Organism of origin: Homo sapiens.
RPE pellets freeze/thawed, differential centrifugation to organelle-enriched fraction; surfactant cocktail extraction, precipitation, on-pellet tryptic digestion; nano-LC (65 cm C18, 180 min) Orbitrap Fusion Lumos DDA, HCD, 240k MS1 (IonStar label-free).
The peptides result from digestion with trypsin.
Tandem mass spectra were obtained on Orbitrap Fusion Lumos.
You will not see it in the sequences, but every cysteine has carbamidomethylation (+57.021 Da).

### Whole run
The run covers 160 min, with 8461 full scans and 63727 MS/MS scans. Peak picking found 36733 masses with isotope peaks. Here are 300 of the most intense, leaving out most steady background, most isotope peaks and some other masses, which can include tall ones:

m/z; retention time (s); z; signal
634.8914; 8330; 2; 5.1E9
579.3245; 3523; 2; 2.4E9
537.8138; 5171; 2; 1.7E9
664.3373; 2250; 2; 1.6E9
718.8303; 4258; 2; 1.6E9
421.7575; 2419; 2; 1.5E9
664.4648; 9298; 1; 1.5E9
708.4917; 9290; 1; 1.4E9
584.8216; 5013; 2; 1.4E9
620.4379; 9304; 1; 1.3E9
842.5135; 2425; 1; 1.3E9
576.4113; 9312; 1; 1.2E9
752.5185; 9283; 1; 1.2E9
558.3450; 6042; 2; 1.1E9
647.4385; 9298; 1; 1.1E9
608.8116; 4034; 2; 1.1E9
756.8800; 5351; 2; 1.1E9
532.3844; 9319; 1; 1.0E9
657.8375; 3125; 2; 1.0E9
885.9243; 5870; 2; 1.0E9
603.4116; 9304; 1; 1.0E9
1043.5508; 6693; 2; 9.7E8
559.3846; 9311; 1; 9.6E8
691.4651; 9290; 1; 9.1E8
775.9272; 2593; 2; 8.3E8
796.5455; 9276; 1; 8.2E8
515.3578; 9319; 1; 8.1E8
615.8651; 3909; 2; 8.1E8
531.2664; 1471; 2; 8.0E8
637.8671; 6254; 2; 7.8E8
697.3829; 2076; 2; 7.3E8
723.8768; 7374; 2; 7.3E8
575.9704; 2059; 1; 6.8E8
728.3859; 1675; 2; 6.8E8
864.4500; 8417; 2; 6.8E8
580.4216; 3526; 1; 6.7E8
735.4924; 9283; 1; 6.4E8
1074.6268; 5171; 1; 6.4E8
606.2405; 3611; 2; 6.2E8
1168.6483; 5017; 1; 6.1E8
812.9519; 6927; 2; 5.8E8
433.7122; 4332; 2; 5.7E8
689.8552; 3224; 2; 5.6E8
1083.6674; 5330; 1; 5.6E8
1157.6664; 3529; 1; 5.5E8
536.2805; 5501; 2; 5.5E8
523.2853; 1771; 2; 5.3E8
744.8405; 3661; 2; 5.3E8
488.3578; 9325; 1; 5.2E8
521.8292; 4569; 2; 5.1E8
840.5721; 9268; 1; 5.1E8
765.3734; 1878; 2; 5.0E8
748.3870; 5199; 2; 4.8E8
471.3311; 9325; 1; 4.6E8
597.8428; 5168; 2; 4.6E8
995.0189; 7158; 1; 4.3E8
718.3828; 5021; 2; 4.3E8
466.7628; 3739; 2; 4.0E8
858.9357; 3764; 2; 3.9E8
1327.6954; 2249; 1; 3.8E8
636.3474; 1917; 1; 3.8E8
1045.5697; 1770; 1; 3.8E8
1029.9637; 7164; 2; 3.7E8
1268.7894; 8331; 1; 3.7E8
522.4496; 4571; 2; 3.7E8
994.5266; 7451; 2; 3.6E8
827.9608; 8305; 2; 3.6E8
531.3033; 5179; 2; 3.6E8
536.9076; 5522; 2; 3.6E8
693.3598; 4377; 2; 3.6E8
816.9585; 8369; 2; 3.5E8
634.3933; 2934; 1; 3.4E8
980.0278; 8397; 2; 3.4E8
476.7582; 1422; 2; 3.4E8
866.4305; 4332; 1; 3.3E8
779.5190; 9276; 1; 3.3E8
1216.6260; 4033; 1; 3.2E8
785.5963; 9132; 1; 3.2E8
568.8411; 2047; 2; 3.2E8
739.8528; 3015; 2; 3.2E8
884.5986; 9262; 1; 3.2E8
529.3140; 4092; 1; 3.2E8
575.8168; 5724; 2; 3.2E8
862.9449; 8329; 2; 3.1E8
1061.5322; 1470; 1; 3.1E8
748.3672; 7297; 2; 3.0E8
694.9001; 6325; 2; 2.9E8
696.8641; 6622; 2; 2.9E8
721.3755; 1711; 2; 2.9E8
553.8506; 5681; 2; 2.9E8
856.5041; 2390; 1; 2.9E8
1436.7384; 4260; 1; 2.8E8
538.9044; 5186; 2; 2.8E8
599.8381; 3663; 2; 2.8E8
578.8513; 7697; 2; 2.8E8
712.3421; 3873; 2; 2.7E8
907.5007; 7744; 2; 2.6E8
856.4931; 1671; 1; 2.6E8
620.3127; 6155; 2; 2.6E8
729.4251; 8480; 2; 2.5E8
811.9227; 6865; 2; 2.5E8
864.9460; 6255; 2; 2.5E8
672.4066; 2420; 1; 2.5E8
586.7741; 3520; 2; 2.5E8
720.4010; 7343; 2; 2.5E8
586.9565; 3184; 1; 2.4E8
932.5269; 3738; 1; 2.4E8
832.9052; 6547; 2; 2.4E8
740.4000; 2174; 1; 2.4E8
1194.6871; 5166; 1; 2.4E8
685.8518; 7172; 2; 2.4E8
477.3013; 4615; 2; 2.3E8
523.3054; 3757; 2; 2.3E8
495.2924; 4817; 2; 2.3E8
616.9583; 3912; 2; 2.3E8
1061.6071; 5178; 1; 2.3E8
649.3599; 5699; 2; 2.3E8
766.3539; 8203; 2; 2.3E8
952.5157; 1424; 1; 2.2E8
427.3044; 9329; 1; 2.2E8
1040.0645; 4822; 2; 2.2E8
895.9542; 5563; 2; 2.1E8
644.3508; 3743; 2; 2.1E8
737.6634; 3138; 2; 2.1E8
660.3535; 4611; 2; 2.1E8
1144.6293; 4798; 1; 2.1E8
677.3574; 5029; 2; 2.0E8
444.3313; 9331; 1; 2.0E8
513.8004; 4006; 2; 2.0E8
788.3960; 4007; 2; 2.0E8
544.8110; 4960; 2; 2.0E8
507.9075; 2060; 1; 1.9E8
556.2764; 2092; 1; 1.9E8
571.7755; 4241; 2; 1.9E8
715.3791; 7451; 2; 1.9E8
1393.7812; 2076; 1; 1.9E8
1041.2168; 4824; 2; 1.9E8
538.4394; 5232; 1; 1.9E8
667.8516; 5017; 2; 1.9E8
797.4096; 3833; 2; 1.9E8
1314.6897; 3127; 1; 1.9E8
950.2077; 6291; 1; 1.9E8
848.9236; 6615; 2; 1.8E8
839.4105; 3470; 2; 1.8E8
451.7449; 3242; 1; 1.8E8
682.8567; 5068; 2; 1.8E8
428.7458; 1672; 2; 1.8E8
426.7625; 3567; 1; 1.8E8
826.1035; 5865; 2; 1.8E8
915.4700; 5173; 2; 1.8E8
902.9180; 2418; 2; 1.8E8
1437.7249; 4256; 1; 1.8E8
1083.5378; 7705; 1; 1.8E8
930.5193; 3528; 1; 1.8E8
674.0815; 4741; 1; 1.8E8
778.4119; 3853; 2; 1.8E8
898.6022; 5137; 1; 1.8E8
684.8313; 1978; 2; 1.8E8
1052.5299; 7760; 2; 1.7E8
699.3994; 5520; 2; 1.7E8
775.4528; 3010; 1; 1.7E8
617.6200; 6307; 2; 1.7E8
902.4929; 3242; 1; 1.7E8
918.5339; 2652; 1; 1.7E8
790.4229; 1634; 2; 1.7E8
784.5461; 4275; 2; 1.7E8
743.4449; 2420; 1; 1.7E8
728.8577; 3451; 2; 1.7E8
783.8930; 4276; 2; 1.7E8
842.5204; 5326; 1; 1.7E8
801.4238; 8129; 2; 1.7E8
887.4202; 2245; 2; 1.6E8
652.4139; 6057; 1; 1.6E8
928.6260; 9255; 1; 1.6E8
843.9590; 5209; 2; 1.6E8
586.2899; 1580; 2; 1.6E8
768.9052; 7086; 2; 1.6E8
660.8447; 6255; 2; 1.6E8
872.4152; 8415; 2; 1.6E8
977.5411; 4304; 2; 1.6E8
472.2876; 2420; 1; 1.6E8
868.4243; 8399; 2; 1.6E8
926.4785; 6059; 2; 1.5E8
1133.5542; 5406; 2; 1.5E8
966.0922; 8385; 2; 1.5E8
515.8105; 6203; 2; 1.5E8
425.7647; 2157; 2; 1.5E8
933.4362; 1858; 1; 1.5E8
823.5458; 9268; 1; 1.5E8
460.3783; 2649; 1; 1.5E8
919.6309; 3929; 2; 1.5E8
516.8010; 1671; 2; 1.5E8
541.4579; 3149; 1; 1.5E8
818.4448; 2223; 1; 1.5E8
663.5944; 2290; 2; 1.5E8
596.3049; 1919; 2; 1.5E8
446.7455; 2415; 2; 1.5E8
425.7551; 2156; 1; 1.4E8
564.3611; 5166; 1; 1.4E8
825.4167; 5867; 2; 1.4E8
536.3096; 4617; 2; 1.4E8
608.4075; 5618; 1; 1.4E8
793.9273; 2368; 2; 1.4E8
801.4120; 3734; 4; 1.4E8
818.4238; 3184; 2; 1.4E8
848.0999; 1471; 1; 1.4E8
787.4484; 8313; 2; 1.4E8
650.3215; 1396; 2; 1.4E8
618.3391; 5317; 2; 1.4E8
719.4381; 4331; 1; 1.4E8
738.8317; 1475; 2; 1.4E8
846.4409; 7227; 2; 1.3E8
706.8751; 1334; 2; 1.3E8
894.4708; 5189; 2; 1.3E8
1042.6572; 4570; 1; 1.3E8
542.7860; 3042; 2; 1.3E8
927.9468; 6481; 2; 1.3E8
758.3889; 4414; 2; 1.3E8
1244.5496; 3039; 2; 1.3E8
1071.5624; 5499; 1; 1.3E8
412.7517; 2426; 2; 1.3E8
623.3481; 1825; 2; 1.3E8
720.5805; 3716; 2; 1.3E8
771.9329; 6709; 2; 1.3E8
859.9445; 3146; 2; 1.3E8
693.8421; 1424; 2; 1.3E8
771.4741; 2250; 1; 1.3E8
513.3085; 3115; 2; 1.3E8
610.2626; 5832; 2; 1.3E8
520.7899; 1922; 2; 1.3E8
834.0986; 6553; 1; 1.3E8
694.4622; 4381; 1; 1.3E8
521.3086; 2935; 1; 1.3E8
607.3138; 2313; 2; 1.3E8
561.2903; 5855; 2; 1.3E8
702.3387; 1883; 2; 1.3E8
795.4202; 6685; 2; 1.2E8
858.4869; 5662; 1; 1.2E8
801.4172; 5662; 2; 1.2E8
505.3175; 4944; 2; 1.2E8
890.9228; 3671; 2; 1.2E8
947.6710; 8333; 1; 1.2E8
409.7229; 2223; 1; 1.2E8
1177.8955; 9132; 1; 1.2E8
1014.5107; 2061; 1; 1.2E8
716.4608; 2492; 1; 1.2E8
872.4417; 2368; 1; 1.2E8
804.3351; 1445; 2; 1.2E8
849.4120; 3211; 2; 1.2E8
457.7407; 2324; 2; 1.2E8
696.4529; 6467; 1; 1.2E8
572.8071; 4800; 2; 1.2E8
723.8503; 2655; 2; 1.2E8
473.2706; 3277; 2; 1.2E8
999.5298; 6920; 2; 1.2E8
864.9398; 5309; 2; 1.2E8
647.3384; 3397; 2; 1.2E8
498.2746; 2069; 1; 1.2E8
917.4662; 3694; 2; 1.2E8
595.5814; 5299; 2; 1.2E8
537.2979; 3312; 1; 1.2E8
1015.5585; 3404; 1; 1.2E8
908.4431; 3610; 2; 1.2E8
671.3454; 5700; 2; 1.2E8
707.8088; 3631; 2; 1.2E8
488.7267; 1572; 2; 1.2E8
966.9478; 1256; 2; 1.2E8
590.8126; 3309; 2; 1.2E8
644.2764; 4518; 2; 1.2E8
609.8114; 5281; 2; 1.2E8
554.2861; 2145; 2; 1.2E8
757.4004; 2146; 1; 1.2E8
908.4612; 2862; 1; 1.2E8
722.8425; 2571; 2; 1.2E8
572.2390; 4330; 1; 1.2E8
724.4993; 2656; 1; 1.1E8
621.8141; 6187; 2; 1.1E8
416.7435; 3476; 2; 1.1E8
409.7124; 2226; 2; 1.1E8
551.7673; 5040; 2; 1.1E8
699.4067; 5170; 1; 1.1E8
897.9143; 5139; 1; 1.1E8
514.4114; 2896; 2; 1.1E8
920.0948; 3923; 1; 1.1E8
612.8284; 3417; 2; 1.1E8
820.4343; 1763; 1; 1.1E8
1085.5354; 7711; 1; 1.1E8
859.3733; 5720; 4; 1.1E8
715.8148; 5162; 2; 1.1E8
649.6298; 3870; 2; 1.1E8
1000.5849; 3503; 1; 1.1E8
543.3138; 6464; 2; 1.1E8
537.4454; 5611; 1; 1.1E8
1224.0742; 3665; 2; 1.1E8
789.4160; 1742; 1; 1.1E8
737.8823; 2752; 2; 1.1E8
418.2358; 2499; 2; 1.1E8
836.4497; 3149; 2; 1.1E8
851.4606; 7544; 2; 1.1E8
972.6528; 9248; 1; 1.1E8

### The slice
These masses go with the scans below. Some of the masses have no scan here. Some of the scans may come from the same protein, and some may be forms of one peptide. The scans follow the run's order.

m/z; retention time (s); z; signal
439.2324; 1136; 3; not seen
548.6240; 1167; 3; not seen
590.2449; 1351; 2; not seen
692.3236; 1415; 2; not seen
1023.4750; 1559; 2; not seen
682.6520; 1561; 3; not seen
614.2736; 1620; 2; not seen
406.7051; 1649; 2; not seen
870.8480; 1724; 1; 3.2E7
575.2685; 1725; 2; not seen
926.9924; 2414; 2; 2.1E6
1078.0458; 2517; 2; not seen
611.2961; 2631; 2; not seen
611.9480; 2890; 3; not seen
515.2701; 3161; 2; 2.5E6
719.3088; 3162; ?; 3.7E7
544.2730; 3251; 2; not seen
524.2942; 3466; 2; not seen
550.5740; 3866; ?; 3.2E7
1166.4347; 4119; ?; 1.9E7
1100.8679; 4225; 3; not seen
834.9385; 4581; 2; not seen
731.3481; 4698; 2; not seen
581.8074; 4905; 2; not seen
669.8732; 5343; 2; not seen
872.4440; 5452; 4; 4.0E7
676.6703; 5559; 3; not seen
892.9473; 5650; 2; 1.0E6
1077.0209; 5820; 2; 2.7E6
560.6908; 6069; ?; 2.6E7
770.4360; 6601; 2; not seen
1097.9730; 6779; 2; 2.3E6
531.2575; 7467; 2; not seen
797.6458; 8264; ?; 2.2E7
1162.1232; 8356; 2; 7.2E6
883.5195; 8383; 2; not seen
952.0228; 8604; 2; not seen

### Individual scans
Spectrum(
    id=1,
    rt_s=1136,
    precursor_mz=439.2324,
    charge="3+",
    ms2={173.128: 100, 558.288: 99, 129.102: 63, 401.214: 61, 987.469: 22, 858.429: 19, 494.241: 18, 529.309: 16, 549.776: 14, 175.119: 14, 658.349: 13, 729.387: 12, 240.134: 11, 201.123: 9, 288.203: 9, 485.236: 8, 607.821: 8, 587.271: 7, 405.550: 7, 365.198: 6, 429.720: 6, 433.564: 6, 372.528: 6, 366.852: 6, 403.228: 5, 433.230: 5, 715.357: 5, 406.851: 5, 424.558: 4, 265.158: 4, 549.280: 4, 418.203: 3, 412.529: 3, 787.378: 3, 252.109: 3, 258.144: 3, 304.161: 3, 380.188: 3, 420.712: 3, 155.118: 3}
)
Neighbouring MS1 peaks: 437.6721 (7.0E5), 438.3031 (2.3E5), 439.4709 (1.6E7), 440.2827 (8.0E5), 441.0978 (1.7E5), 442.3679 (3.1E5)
Proposed sequence: TVKEEAEKPER 0.99
From: Glucosidase 2 subunit beta (PRKCSH, P14314)
Fragment ions: a2 = 173.128 | y1 = 175.119 | b2 = 201.123 | int KE-H2O = 240.134 | int KE = 258.144 | y4²⁺ = 265.158 | y2 = 304.161 | y6²⁺ = 365.198 | y9³⁺ = 372.528 | y3 = 401.214 | y10³⁺ = 405.550 | y7-H2O²⁺ = 420.712 | y7²⁺ = 429.720 | precursor-H2O³⁺ = 433.230 | precursor-H2O³⁺ isotope = 433.564 | y8-H2O²⁺ = 485.236 | y8²⁺ = 494.241 | y4 = 529.309 | y9-H2O²⁺ = 549.280 | y9-NH3²⁺ = 549.776 | y9²⁺ = 558.288 | y10²⁺ = 607.821 | precursor²⁺ = 658.349 | y6 = 729.387 | b7 = 787.378 | y7 = 858.429 | y8 = 987.469

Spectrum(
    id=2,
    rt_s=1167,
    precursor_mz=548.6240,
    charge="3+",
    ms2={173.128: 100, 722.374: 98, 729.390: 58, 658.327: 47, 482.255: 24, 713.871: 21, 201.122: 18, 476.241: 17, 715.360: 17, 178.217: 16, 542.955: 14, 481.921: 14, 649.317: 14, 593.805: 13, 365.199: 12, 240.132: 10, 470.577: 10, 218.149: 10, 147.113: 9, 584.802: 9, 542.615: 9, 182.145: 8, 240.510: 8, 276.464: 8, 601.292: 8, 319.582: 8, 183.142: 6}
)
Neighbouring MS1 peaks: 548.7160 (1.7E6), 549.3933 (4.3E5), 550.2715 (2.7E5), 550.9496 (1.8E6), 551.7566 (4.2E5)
Compared with scan 1, the neutral mass is about 328.17 Da heavier. Shared peaks include that scan's b2. Moved by the same mass, divided by the ion's charge: scan 1's y3 to 729.390 (y6 here), y7²⁺ to 593.805 (y10²⁺ here), y8²⁺ to 658.327 (y11²⁺ here), y9²⁺ to 722.374 (y12²⁺ here), y9³⁺ to 481.921 (y12³⁺ here).
Proposed sequence: TVKEEAEKPEREAK 0.90
From: Glucosidase 2 subunit beta (PRKCSH, P14314)
Fragment ions: y1 = 147.113 | a2 = 173.128 | b2 = 201.122 | y2 = 218.149 | y6²⁺ = 365.199 | y12³⁺ = 481.921 | y12³⁺ isotope = 482.255 | precursor-H2O³⁺ = 542.615 | precursor-NH3³⁺ = 542.955 | y10-H2O²⁺ = 584.802 | y10²⁺ = 593.805 | y11-H2O²⁺ = 649.317 | y11²⁺ = 658.327 | b12²⁺ = 713.871 | y12²⁺ = 722.374 | y6 = 729.390

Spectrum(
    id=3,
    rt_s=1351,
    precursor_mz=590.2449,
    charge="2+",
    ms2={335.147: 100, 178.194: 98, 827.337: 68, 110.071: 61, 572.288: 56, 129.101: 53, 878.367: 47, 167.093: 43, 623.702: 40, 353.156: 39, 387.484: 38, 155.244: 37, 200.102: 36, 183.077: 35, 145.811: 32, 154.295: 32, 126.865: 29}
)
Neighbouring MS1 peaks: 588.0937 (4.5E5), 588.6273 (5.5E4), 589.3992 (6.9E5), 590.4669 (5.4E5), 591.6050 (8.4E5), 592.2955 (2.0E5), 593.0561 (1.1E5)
Proposed sequence: TGGHYDVDCR 0.60; else none of these 0.40
From: Transmembrane emp24 domain-containing protein 7 (TMED7, Q9Y3B3) (or a close relative), if the peptide is right
Fragment ions: Imm-H = 110.071 | y2 = 335.147 | b4 = 353.156 | y6 = 827.337

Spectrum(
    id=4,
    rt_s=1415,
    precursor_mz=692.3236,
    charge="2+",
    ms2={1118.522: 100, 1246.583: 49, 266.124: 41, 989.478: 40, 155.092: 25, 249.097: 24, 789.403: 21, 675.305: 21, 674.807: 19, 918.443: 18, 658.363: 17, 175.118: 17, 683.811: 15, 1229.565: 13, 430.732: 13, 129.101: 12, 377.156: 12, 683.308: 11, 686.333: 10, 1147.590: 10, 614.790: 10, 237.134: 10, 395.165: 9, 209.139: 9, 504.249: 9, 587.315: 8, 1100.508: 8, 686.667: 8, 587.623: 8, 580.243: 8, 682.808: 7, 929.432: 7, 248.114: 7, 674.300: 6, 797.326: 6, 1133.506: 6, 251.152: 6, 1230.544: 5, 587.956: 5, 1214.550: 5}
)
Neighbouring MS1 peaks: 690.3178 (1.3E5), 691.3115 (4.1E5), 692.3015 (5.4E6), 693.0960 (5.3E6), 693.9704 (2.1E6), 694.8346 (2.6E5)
Proposed sequence: HQEAEMAQNAVR 0.99
From: Catenin beta-1 (CTNNB1, P35222)
Fragment ions: y1 = 175.118 | b2-H2O = 248.114 | b2-NH3 = 249.097 | b2 = 266.124 | b3-H2O = 377.156 | b3 = 395.165 | y11-H2O²⁺ = 614.790 | y6 = 658.363 | precursor-NH3²⁺ = 683.811 | y7 = 789.403 | b7 = 797.326 | y8 = 918.443 | y9 = 989.478 | y10-H2O = 1100.508 | y10 = 1118.522 | y11-NH3 = 1229.565 | y11 = 1246.583

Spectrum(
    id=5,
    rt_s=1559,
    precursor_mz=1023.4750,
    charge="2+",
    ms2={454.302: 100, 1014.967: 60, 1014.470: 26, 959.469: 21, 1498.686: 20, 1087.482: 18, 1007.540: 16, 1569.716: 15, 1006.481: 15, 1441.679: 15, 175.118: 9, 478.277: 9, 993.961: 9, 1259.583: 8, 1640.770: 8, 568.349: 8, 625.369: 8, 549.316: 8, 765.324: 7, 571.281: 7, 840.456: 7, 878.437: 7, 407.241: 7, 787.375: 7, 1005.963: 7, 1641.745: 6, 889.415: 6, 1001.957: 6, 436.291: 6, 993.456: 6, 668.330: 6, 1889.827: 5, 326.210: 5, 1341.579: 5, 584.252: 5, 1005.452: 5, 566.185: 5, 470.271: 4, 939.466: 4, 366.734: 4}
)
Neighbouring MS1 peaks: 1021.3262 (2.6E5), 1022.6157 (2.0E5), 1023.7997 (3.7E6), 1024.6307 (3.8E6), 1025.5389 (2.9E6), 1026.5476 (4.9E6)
Proposed sequence: RPYGSPEGQDTMTHNSLR 0.60; else none of these 0.40
From: Polypeptide N-acetylgalactosaminyltransferase 11 (GALNT11, Q8NCW6), if the peptide is right
Fragment ions: y1 = 175.118 | b7 = 787.375 | y8 = 959.469 | precursor-H2O²⁺ = 1014.470 | precursor-NH3²⁺ = 1014.967 | b10 = 1087.482 | y11 = 1259.583 | y17 = 1889.827

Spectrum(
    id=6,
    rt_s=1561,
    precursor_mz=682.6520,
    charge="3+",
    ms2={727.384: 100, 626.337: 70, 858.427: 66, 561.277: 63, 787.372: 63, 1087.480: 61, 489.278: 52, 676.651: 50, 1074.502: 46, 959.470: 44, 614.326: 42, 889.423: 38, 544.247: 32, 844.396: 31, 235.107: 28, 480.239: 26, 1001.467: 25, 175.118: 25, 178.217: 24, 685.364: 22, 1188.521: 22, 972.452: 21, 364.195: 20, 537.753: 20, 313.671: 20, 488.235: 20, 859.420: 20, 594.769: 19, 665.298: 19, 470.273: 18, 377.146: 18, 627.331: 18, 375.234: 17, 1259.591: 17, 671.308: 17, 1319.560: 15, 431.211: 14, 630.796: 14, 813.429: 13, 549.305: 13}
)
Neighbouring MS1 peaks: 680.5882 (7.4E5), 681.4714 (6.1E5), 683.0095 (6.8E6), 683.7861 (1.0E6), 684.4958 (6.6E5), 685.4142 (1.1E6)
Proposed sequence: RPYGSPEGQDTMTHNSLR 0.99
From: Polypeptide N-acetylgalactosaminyltransferase 11 (GALNT11, Q8NCW6)
Fragment ions: y1 = 175.118 | y5²⁺ = 313.671 | y6²⁺ = 364.195 | y3 = 375.234 | y8²⁺ = 480.239 | y4 = 489.278 | y9²⁺ = 537.753 | b10²⁺ = 544.247 | b5 = 561.277 | b11²⁺ = 594.769 | y5 = 626.337 | precursor-H2O³⁺ = 676.651 | y6 = 727.384 | b7 = 787.372 | b8 = 844.396 | y7 = 858.427 | y8 = 959.470 | b9 = 972.452 | y9 = 1074.502 | b10 = 1087.480 | b11 = 1188.521 | y11 = 1259.591 | b12 = 1319.560

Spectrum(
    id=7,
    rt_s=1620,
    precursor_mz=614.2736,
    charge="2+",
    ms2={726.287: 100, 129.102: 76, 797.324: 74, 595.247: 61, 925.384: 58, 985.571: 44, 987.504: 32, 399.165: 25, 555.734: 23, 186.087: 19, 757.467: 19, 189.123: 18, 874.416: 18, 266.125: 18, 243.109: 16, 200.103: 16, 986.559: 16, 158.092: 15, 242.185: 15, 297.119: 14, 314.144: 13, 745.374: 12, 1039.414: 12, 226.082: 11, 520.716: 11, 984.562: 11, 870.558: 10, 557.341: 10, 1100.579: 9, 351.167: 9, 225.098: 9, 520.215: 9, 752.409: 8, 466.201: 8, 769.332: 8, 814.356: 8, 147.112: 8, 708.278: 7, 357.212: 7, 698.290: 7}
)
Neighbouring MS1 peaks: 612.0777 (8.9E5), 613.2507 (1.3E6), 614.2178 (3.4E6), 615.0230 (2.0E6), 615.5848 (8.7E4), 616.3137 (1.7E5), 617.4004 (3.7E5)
Proposed sequence: HQEAEMAQNAV 0.99
From: Catenin beta-1 (CTNNB1, P35222)
Fragment ions: int NA-CO = 158.092 | int NA = 186.087 | y2 = 189.123 | int AQ = 200.103 | int QN = 243.109 | b2 = 266.125 | int AQN = 314.144 | b7²⁺ = 399.165 | b4 = 466.201 | b9²⁺ = 520.215 | b9²⁺ isotope = 520.716 | b10²⁺ = 555.734 | b5 = 595.247 | a6 = 698.290 | b6-H2O = 708.278 | b6 = 726.287 | a7 = 769.332 | b7 = 797.324 | b8 = 925.384

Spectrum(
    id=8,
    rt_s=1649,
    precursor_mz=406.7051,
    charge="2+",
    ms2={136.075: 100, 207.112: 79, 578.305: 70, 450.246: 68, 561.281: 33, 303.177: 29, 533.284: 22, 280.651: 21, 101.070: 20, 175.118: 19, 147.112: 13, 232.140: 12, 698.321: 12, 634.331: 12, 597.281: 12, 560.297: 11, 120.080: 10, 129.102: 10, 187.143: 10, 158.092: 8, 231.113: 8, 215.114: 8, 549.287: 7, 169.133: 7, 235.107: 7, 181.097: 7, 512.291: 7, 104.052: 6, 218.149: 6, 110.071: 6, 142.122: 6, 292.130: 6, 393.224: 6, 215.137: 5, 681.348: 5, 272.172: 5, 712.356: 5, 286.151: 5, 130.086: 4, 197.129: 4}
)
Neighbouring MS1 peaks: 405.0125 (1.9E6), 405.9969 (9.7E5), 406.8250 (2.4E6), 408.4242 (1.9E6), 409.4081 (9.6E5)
Proposed sequence: AYQFAGR 0.99
From: ER membrane protein complex subunit 2 (EMC2, Q15006)
Fragment ions: Imm-Q = 101.070 | Imm-F = 120.080 | Imm-Y = 136.075 | y1-NH3 = 158.092 | y1 = 175.118 | a2 = 207.112 | y2-NH3 = 215.114 | y2 = 232.140 | b2 = 235.107 | y3-NH3 = 286.151 | int YQ = 292.130 | y3 = 303.177 | y4 = 450.246 | y5-NH3 = 561.281 | y5 = 578.305

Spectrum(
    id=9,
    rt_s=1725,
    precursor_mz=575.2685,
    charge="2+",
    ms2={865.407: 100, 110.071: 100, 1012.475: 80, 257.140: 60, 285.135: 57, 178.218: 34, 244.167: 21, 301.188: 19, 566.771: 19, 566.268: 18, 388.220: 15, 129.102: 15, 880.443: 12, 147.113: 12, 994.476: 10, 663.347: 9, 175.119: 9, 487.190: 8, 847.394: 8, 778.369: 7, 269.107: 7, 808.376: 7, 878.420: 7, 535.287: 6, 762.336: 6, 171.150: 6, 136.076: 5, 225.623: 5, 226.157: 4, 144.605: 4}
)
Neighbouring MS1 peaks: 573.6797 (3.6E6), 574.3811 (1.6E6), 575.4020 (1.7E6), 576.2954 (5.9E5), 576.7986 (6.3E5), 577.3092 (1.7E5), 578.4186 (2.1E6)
Proposed sequence: HFSDQFSGPK 0.99
From: PAT complex subunit CCDC47 (CCDC47, Q96A33)
Fragment ions: Imm-H = 110.071 | y1-H2O = 129.102 | y1 = 147.113 | y2-H2O = 226.157 | y2 = 244.167 | a2 = 257.140 | b2 = 285.135 | y3 = 301.188 | y4 = 388.220 | b4 = 487.190 | y5 = 535.287 | precursor-H2O²⁺ = 566.268 | precursor-H2O²⁺ isotope = 566.771 | y6 = 663.347 | y7 = 778.369 | y8-H2O = 847.394 | y8 = 865.407 | y9 = 1012.475

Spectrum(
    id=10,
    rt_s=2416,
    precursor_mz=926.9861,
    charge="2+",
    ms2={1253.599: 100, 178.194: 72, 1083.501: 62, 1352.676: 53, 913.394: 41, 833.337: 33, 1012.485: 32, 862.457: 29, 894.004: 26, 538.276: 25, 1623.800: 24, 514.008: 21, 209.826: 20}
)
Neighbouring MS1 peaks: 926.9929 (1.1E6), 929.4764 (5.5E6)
Proposed sequence: KTTGLVGLAVCNTPHER 0.90
From: NADH dehydrogenase [ubiquinone] 1 alpha subcomplex subunit 5 (NDUFA5, Q16718)
Fragment ions: y4 = 538.276 | y7 = 913.394 | y9 = 1083.501 | y11 = 1253.599 | y12 = 1352.676 | y15 = 1623.800

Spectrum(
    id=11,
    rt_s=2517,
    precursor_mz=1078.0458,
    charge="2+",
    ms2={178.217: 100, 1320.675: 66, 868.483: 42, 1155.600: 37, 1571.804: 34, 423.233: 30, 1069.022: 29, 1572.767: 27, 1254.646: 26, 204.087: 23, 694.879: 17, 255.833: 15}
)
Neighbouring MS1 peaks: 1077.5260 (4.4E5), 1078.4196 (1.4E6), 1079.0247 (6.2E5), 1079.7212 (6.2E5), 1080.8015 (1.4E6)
Proposed sequence: VADGQISTEVSEAPVANDKPK 0.60; else none of these 0.40
From: Sodium- and chloride-dependent GABA transporter 1 (SLC6A1, P30531), if the peptide is right
Fragment ions: y8 = 868.483 | precursor-H2O²⁺ = 1069.022 | y11 = 1155.600 | y12 = 1254.646 | y15 = 1571.804

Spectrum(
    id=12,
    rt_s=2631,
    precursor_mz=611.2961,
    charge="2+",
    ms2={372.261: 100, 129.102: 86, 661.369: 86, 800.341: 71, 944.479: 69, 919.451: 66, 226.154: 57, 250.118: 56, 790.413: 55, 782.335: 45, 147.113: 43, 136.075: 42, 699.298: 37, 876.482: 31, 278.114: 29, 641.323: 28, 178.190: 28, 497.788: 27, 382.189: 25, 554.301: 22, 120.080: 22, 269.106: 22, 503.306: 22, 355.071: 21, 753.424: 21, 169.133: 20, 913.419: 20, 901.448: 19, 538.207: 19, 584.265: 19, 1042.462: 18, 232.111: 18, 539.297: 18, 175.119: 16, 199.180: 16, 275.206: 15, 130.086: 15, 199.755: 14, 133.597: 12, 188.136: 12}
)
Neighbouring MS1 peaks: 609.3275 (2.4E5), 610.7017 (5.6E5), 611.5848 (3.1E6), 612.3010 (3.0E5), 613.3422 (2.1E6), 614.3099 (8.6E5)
Proposed sequence: no peptide assigned

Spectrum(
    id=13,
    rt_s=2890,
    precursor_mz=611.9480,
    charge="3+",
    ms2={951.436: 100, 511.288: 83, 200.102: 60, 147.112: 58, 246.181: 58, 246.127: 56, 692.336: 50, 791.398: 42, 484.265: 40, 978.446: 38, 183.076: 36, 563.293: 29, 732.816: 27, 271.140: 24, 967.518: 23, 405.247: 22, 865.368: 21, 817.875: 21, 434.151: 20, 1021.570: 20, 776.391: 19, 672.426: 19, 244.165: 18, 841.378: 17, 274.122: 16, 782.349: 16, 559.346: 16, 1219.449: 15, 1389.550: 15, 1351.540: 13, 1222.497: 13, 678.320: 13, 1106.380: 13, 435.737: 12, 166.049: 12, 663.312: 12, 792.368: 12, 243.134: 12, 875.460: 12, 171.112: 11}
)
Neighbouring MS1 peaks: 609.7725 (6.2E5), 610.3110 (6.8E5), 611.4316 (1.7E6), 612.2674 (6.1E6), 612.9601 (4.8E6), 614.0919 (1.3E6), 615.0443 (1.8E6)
Proposed sequence: AQAVLEEDHYGMEDVK 0.99
From: Lon protease homolog, mitochondrial (LONP1, P36776)
Fragment ions: y1 = 147.112 | b2-NH3 = 183.076 | b2 = 200.102 | y2 = 246.181 | b3 = 271.140 | y6 = 678.320 | y12²⁺ = 732.816 | y13²⁺ = 782.349 | y14²⁺ = 817.875 | y7 = 841.378 | y8 = 978.446 | y10 = 1222.497 | y11 = 1351.540
Likely interfering peptide: CLCVEGYAPR, 2+, precursor 612.78. Ions: b2 = 274.122 | b3 = 434.151 | y5 = 563.293 | y6 = 692.336 | y7 = 791.398 | y8 = 951.436

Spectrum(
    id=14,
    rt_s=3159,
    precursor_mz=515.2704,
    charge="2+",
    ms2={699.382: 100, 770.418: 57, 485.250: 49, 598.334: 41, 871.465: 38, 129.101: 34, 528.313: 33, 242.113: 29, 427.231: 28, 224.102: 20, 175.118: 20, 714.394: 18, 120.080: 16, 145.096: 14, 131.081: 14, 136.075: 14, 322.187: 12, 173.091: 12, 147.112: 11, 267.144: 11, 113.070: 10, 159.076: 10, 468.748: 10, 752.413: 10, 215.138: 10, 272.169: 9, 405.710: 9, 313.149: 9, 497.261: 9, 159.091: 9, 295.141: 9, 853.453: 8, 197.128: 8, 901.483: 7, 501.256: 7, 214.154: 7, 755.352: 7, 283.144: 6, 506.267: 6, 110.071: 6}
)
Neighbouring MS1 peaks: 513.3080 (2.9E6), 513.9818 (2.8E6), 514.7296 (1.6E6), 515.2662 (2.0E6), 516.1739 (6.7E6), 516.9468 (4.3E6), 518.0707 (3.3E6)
Proposed sequence: GTTATLYFR 0.99
From: Very-long-chain enoyl-CoA reductase (TECR, Q9NZ01)
Fragment ions: Imm-F = 120.080 | a2 = 131.081 | Imm-Y = 136.075 | int TA-CO = 145.096 | b2 = 159.076 | int TA = 173.091 | y1 = 175.118 | int TL-H2O = 197.128 | int TL = 215.138 | b3-H2O = 242.113 | b4-H2O = 313.149 | y2 = 322.187 | y7-H2O²⁺ = 427.231 | y3 = 485.250 | precursor-H2O²⁺ = 506.267 | y4 = 598.334 | y5 = 699.382 | y6-H2O = 752.413 | y6 = 770.418 | y7-H2O = 853.453 | y7 = 871.465

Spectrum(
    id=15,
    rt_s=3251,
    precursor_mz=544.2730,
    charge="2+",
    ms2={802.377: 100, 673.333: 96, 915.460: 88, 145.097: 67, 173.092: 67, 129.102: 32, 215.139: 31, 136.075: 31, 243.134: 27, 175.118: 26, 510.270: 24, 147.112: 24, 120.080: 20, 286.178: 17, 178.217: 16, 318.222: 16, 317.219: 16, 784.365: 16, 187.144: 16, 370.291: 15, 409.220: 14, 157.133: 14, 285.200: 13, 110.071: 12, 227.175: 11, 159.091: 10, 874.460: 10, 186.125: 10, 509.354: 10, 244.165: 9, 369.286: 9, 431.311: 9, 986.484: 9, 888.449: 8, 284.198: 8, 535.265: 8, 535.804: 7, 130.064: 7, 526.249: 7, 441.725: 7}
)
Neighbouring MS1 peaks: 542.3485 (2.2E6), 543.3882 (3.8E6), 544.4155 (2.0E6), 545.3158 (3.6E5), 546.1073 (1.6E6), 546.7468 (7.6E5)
Proposed sequence: TALEYTFSR 0.99
From: Sodium/potassium-transporting ATPase subunit beta-3 (ATP1B3, P54709)
Fragment ions: Imm-F = 120.080 | Imm-Y = 136.075 | a2 = 145.097 | b2 = 173.092 | y1 = 175.118 | int LE-CO = 215.139 | int LE = 243.134 | b3 = 286.178 | y3 = 409.220 | y4 = 510.270 | precursor-H2O²⁺ = 535.265 | y5 = 673.333 | y6-H2O = 784.365 | y6 = 802.377 | y7 = 915.460 | y8 = 986.484

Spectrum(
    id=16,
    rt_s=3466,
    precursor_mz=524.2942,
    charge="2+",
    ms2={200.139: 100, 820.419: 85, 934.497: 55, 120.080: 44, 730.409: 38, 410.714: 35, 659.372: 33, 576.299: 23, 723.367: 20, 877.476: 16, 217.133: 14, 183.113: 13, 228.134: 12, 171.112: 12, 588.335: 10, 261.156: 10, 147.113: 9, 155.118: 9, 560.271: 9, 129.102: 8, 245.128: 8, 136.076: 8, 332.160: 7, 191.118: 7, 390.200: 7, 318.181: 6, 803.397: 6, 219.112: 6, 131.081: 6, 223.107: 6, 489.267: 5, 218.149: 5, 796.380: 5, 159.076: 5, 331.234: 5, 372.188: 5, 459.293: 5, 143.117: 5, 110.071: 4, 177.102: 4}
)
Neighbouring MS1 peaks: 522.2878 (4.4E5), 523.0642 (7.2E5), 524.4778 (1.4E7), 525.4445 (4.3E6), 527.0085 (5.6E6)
Proposed sequence: IGFAAEQLAK 0.99
From: Dolichyl-diphosphooligosaccharide--protein glycosyltransferase subunit TUSC3 (TUSC3, Q13454)
Fragment ions: Imm-F = 120.080 | y1-H2O = 129.102 | a2 = 143.117 | y1 = 147.113 | b2 = 171.112 | y2-H2O = 200.139 | y2 = 218.149 | b3 = 318.181 | y3 = 331.234 | y4 = 459.293 | y5 = 588.335 | y6 = 659.372 | y7 = 730.409 | y8 = 877.476 | y9 = 934.497

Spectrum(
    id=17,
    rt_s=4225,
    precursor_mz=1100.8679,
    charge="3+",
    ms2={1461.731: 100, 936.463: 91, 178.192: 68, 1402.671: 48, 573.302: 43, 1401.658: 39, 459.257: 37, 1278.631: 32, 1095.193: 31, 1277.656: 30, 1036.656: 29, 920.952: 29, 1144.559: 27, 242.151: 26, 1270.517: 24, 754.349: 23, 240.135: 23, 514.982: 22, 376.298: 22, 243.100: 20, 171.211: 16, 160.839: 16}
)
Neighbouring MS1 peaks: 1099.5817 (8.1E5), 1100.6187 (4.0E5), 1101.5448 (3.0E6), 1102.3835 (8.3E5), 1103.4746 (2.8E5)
Proposed sequence: KEIQWESLTTSAAEGAHPSPLMPHENPASGK 0.60; else none of these 0.40
From: G-protein coupled receptor 143 (GPR143, P51810), if the peptide is right
Fragment ions: b2-H2O = 240.135 | int IQ = 242.151 | y5 = 459.257 | y6 = 573.302 | y9 = 936.463 | precursor-NH3³⁺ = 1095.193 | y12 = 1277.656 | y27²⁺ = 1401.658 | y14 = 1461.731

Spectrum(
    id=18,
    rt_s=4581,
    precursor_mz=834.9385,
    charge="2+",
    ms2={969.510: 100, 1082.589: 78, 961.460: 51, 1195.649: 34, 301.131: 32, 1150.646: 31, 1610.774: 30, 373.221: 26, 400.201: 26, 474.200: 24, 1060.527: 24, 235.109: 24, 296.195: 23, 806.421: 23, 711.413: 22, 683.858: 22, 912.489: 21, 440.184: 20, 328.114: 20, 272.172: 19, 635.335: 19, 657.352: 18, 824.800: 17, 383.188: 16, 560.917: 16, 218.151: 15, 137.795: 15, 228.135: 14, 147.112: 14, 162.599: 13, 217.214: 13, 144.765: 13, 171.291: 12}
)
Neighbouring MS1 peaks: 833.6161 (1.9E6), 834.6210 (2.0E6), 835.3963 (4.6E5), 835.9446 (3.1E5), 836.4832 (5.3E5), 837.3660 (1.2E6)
Proposed sequence: IAECLLGSNPQLTPR 0.99
From: Potassium voltage-gated channel subfamily V member 2 (KCNV2, Q8TDN2)
Fragment ions: y2 = 272.172 | y3 = 373.221 | b4 = 474.200 | y6 = 711.413 | y8 = 912.489 | y9 = 969.510 | y10 = 1082.589

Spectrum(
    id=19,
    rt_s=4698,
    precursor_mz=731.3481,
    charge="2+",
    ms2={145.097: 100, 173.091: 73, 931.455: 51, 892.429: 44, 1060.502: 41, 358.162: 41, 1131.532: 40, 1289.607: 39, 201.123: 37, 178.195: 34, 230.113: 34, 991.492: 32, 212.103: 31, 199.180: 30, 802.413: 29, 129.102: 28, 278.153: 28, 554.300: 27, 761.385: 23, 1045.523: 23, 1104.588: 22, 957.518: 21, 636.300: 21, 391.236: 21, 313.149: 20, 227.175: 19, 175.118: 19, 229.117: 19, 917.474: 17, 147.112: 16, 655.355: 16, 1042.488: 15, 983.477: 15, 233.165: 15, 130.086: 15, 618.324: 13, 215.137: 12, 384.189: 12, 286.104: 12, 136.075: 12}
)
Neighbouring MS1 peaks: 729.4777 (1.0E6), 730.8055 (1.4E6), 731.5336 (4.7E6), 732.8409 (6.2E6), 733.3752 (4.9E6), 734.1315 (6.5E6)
Proposed sequence: TAGTAEEFTYIMK 0.99
From: Retinol-binding protein 3 (RBP3, P10745)
Fragment ions: y1-H2O = 129.102 | y1-NH3 = 130.086 | Imm-Y = 136.075 | a2 = 145.097 | y1 = 147.112 | b2 = 173.091 | b3-H2O = 212.103 | b3 = 230.113 | y2 = 278.153 | b4-H2O = 313.149 | b5-H2O = 384.189 | y3 = 391.236 | y4 = 554.300 | y11-H2O²⁺ = 636.300 | y5 = 655.355 | y6 = 802.413 | y7 = 931.455 | y8-H2O = 1042.488 | y8 = 1060.502 | y9 = 1131.532 | y11 = 1289.607

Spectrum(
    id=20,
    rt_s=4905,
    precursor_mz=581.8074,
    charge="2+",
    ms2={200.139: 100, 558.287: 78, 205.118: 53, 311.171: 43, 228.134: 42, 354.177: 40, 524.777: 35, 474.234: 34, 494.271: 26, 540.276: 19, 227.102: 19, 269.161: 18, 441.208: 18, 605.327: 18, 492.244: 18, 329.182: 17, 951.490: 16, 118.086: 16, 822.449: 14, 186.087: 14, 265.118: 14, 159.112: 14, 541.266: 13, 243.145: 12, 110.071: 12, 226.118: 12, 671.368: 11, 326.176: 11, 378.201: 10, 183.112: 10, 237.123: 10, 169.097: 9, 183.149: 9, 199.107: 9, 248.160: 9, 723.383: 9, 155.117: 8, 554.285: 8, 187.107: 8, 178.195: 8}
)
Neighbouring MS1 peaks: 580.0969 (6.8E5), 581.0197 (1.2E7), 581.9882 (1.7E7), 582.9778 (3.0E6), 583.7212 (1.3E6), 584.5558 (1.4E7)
Proposed sequence: NITYLPAGQSV 0.99
From: Prohibitin 1 (PHB1, P35232)
Fragment ions: y1 = 118.086 | int PA = 169.097 | int GQ = 186.087 | y2-H2O = 187.107 | a2 = 200.139 | y2 = 205.118 | int PAG = 226.118 | b2 = 228.134 | int TY-CO = 237.123 | int TY = 265.118 | b3-H2O = 311.171 | b3 = 329.182 | int PAGQ = 354.177 | int ITY = 378.201 | int PAGQS = 441.208 | b4-H2O = 474.234 | b4 = 492.244 | y6-H2O = 540.276 | y6-NH3 = 541.266 | y6 = 558.287 | b5 = 605.327 | y7 = 671.368

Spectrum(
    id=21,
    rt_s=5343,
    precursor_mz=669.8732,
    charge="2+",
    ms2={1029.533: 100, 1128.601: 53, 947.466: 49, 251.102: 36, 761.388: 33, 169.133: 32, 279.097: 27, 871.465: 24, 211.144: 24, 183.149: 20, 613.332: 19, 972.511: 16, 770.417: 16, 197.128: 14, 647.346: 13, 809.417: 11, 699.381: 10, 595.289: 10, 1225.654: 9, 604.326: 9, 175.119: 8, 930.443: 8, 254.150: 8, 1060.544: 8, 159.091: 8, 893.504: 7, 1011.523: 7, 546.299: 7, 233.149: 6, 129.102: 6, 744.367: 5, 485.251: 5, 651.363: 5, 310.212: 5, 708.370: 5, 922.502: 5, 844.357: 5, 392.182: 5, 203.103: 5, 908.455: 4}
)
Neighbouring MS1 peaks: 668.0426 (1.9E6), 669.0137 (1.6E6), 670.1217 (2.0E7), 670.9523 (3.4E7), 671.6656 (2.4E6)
Compared with scan 14, the neutral mass is about 309.21 Da heavier. The peaks in common include that scan's y1, y3, y5, y6 and y7.
Proposed sequence: LPVGTTATLYFR 0.99
From: Very-long-chain enoyl-CoA reductase (TECR, Q9NZ01)
Fragment ions: int PV-CO = 169.133 | y1 = 175.119 | a2 = 183.149 | int PV = 197.128 | int TT = 203.103 | b2 = 211.144 | int PVG = 254.150 | b3 = 310.212 | y3 = 485.251 | y11-H2O²⁺ = 604.326 | y11²⁺ = 613.332 | y5 = 699.381 | y6 = 770.417 | y7 = 871.465 | y8 = 972.511 | y9-H2O = 1011.523 | y9 = 1029.533 | y10 = 1128.601 | y11 = 1225.654
Likely interfering peptide: VHYENNSPFLTITSMTR, 3+, precursor 670.66. Ions: y5 = 595.289 | y6 = 708.370 | y7 = 809.417 | b7 = 844.357 | y8 = 922.502

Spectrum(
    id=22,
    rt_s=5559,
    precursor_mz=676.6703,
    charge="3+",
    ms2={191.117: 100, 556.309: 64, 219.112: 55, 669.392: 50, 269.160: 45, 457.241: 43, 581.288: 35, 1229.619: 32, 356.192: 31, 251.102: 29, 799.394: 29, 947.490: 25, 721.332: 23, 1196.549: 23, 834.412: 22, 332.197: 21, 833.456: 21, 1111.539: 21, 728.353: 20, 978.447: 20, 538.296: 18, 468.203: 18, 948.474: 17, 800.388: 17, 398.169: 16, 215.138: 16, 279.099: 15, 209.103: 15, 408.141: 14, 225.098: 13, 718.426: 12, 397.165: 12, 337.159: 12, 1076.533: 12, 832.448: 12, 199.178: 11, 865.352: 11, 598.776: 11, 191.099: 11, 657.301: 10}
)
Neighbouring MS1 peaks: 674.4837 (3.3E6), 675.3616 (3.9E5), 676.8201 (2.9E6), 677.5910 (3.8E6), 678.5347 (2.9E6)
Proposed sequence: AFLMQHAPANDYLVTSHI 0.99
From: Lon protease homolog, mitochondrial (LONP1, P36776)
Fragment ions: a2 = 191.117 | int HA = 209.103 | b2 = 219.112 | int SH = 225.098 | int DY-CO = 251.102 | y2 = 269.160 | int DY = 279.099 | b3 = 332.197 | int QHA = 337.159 | y3 = 356.192 | int MQH = 397.165 | int PAND = 398.169 | y4 = 457.241 | int MQHA = 468.203 | y5-H2O = 538.296 | y5 = 556.309 | b11²⁺ = 598.776 | y6 = 669.392 | b6 = 728.353 | b7 = 799.394 | y7 = 832.448 | y8 = 947.490 | b11 = 1196.549 | y11 = 1229.619

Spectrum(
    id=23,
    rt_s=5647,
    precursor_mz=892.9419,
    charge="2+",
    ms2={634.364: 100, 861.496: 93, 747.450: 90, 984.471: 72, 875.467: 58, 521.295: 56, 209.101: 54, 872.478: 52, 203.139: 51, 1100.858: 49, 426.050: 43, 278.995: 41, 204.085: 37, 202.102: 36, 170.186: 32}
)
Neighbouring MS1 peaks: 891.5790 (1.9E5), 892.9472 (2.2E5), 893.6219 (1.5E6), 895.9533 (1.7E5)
Proposed sequence: HAVVNLINYQDDAELA 0.90
From: Catenin beta-1 (CTNNB1, P35222)
Fragment ions: y2 = 203.139 | b2 = 209.101 | b6 = 634.364 | b7 = 747.450 | b8 = 861.496

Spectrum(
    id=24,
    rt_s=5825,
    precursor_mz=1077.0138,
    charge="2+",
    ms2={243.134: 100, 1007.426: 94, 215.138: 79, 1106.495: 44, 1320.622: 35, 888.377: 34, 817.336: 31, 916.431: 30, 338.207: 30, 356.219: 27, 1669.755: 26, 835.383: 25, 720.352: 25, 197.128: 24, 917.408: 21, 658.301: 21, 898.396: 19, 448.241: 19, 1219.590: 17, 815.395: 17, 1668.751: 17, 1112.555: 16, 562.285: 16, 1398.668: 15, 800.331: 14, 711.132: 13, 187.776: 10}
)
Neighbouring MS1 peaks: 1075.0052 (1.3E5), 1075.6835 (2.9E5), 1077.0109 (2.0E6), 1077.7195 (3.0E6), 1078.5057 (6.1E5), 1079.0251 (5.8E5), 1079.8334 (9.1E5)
Proposed sequence: ELLESNFTLVGDDGTNKEAT 0.99
From: PAT complex subunit CCDC47 (CCDC47, Q96A33)
Fragment ions: a2 = 215.138 | b2 = 243.134 | b3-H2O = 338.207 | b3 = 356.219 | y4 = 448.241 | y5 = 562.285 | y7 = 720.352 | b7-H2O = 815.395 | y8 = 835.383 | b8-H2O = 916.431 | b8-NH3 = 917.408 | y10 = 1007.426 | y11 = 1106.495 | y12 = 1219.590 | y13 = 1320.622 | y16 = 1668.751 | y16 isotope = 1669.755

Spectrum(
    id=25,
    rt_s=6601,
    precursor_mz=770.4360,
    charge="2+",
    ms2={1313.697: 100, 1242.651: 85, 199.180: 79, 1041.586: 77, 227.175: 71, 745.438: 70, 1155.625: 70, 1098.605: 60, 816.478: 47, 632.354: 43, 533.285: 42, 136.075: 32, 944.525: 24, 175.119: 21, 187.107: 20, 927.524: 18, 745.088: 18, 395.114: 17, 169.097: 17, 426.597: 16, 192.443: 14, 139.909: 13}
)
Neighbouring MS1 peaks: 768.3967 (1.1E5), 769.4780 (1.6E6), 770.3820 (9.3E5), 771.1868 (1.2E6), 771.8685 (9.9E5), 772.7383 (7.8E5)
Proposed sequence: ILASGGPQALVNIMR 0.99
From: Catenin beta-1 (CTNNB1, P35222)
Fragment ions: y1 = 175.119 | a2 = 199.180 | b2 = 227.175 | y4 = 533.285 | y5 = 632.354 | y6 = 745.438 | y7 = 816.478 | y8 = 944.525 | y9 = 1041.586 | y10 = 1098.605 | y11 = 1155.625 | y12 = 1242.651 | y13 = 1313.697

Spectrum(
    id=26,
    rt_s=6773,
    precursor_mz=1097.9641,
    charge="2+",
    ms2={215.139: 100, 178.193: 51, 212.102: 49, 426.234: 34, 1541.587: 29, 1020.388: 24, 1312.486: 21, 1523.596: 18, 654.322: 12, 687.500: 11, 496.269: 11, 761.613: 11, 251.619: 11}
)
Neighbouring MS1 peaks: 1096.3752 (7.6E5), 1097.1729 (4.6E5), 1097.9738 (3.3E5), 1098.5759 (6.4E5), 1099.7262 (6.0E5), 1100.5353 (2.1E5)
Proposed sequence: DLTCMDFHYETQPMPNPV 0.90
From: Lipase maturation factor 1 (LMF1, Q96S06)
Fragment ions: int PN = 212.102 | y2 = 215.139 | y4 = 426.234 | y6 = 654.322 | b8 = 1020.388 | b10 = 1312.486 | b12-H2O = 1523.596 | b12 = 1541.587

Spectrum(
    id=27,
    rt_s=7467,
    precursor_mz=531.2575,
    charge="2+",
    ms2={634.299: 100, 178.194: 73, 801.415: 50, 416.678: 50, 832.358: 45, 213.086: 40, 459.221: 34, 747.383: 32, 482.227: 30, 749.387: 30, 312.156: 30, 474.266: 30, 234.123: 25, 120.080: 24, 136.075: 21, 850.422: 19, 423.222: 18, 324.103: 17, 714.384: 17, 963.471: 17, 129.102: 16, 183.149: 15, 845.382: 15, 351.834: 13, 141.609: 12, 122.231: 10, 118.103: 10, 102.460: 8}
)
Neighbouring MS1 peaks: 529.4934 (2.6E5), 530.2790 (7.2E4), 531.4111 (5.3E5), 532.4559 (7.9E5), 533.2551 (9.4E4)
Proposed sequence: not identified

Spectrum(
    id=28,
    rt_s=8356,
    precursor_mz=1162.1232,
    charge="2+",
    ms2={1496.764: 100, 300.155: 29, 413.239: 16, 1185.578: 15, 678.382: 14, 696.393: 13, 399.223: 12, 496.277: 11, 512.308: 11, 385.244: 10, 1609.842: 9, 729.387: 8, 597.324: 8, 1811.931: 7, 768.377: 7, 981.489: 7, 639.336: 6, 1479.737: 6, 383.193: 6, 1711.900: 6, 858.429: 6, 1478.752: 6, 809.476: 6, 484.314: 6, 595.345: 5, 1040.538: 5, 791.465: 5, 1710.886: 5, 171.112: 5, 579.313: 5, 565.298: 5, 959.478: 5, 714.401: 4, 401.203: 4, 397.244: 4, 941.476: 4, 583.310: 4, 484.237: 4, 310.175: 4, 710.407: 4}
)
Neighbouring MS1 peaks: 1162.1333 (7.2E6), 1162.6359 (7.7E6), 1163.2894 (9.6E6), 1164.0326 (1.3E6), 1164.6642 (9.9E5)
Proposed sequence: LGEIVTTIPTIGFNVETVEYK 0.99
From: ADP-ribosylation factor 1 (ARF1, P84077) (or a close relative)
Fragment ions: b2 = 171.112 | b3 = 300.155 | y2 = 310.175 | a4 = 385.244 | int GEIV = 399.223 | b4 = 413.239 | a5 = 484.314 | b5 = 512.308 | b6-H2O = 595.345 | y5 = 639.336 | b7-H2O = 696.393 | b7 = 714.401 | y6 = 768.377 | b8-H2O = 809.476 | y8 = 981.489 | y10 = 1185.578 | y13-H2O = 1478.752 | y13-NH3 = 1479.737 | y13 = 1496.764 | y14 = 1609.842 | y15 = 1710.886 | y15 isotope = 1711.900 | y16 = 1811.931

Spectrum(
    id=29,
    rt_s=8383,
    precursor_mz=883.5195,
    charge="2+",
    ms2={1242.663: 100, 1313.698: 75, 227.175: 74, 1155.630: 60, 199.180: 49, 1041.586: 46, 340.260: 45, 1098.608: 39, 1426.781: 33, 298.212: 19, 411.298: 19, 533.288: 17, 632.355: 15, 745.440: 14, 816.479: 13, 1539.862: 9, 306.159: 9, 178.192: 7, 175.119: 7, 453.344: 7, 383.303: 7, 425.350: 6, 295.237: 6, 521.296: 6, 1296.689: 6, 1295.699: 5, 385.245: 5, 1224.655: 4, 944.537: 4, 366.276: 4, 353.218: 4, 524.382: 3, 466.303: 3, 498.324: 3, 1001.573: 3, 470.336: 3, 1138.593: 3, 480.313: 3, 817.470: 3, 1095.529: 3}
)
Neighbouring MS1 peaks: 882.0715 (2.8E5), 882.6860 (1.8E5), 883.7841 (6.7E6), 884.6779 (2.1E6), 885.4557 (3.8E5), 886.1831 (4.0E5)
Relative to scan 25, the neutral mass is about 226.17 Da heavier. Recurring here: scan 25's y6, y7, y8, y9, y10, y11, y12 and y13.
Proposed sequence: LIILASGGPQALVNIMR 0.99
From: Catenin beta-1 (CTNNB1, P35222)
Fragment ions: y1 = 175.119 | a2 = 199.180 | b2 = 227.175 | int ILA = 298.212 | y2 = 306.159 | b3 = 340.260 | int ILAS = 385.245 | int IILA = 411.298 | a4 = 425.350 | b4 = 453.344 | y9²⁺ = 521.296 | b5 = 524.382 | y4 = 533.288 | y5 = 632.355 | y6 = 745.440 | y7 = 816.479 | y8 = 944.537 | y9 = 1041.586 | y10 = 1098.608 | y11 = 1155.630 | y12-H2O = 1224.655 | y12 = 1242.663 | y13-H2O = 1295.699 | y13 = 1313.698 | y14 = 1426.781 | y15 = 1539.862

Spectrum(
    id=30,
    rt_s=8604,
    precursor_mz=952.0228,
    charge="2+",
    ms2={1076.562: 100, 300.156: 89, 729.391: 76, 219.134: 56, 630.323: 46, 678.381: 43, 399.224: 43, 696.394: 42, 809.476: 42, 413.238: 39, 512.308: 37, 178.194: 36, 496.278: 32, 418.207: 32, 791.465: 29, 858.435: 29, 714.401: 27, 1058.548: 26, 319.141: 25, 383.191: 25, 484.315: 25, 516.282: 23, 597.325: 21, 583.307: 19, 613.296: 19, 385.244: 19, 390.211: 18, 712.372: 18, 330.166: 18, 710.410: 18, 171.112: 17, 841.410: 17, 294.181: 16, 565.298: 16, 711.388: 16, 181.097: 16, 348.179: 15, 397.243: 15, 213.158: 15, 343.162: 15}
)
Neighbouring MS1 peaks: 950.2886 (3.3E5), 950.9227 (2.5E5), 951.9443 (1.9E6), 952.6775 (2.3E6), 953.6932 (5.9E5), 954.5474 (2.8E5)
Against scan 28, this peptide measures about 420.20 Da lighter. Recurring here: scan 28's b2, b3, b4, b5 and b7. Shifted by that mass: scan 28's y5 to 219.134 (y2 here), y6 to 348.179 (y3 here), y13 to 1076.562 (y10 here).
Proposed sequence: LGEIVTTIPTIGFNVETV 0.90
From: ADP-ribosylation factor 1 (ARF1, P84077) (or a close relative)
Fragment ions: b2 = 171.112 | int IV = 213.158 | y2 = 219.134 | b3 = 300.156 | int GFN = 319.141 | y3-H2O = 330.166 | int NVE = 343.162 | y3 = 348.179 | a4 = 385.244 | int GEIV = 399.224 | b4 = 413.238 | int GFNV = 418.207 | a5 = 484.315 | b5 = 512.308 | int PTIGF = 516.282 | int PTIGFN = 630.323 | b7-H2O = 696.394 | b7 = 714.401 | b8-H2O = 809.476 | y10-H2O = 1058.548 | y10 = 1076.562

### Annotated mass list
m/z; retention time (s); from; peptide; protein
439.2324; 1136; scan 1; TVKEEAEKPER; PRKCSH
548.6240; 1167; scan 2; TVKEEAEKPEREAK; PRKCSH
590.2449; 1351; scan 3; TGGHYDVDCR (uncertain); TMED7 (or a close relative), if the peptide is right
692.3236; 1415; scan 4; HQEAEMAQNAVR; CTNNB1
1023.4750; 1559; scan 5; RPYGSPEGQDTMTHNSLR (uncertain); GALNT11, if the peptide is right
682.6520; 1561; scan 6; RPYGSPEGQDTMTHNSLR; GALNT11
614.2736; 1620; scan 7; HQEAEMAQNAV; CTNNB1
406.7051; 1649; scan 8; AYQFAGR; EMC2
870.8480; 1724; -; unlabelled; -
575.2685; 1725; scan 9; HFSDQFSGPK; CCDC47
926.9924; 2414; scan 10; KTTGLVGLAVCNTPHER; NDUFA5
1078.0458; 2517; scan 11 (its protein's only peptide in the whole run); VADGQISTEVSEAPVANDKPK (uncertain); SLC6A1, if the peptide is right (rests on one peptide)
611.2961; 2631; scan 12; unlabelled; -
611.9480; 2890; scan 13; AQAVLEEDHYGMEDVK; LONP1
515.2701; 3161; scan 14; GTTATLYFR; TECR
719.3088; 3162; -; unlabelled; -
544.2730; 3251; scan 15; TALEYTFSR; ATP1B3
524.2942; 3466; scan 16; IGFAAEQLAK; TUSC3
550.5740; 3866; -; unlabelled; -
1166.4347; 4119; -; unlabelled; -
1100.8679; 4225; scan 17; KEIQWESLTTSAAEGAHPSPLMPHENPASGK (uncertain); GPR143, if the peptide is right
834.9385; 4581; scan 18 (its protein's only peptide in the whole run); IAECLLGSNPQLTPR; KCNV2 (rests on one peptide)
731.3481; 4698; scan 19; TAGTAEEFTYIMK; RBP3
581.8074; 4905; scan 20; NITYLPAGQSV; PHB1
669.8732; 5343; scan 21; LPVGTTATLYFR; TECR
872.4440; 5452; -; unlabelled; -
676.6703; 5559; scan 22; AFLMQHAPANDYLVTSHI; LONP1
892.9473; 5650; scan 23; HAVVNLINYQDDAELA; CTNNB1
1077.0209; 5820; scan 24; ELLESNFTLVGDDGTNKEAT; CCDC47
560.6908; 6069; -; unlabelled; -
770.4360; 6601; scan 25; ILASGGPQALVNIMR; CTNNB1
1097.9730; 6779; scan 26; DLTCMDFHYETQPMPNPV; LMF1
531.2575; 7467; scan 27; unlabelled; -
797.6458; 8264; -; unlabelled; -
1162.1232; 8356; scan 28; LGEIVTTIPTIGFNVETVEYK; ARF1 (or a close relative)
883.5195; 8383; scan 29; LIILASGGPQALVNIMR; CTNNB1
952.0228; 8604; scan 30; LGEIVTTIPTIGFNVETV; ARF1 (or a close relative)

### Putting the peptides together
- Scans 1 and 2: 2 peptides of Glucosidase 2 subunit beta (PRKCSH, P14314). These scans cover residues 178-191 of its 528 residues.
- Scans 4, 7, 23, 25 and 29: 5 peptides of Catenin beta-1 (CTNNB1, P35222). These scans cover residues 134-149, 313-329 and 475-486 of its 781 residues.
- Scans 9 and 24: 2 peptides of PAT complex subunit CCDC47 (CCDC47, Q96A33). These scans cover residues 173-192 and 332-341 of its 483 residues.
- Scans 13 and 22: 2 peptides of Lon protease homolog, mitochondrial (LONP1, P36776). These scans cover residues 483-498 and 823-840 of its 959 residues.
- Scans 14 and 21: 2 peptides of Very-long-chain enoyl-CoA reductase (TECR, Q9NZ01). These scans cover residues 68-79 of its 308 residues.
- Scans 28 and 30: 2 peptides of ADP-ribosylation factor 1 (ARF1, P84077). These scans cover residues 39-59 of its 181 residues. Each could also come from a close relative.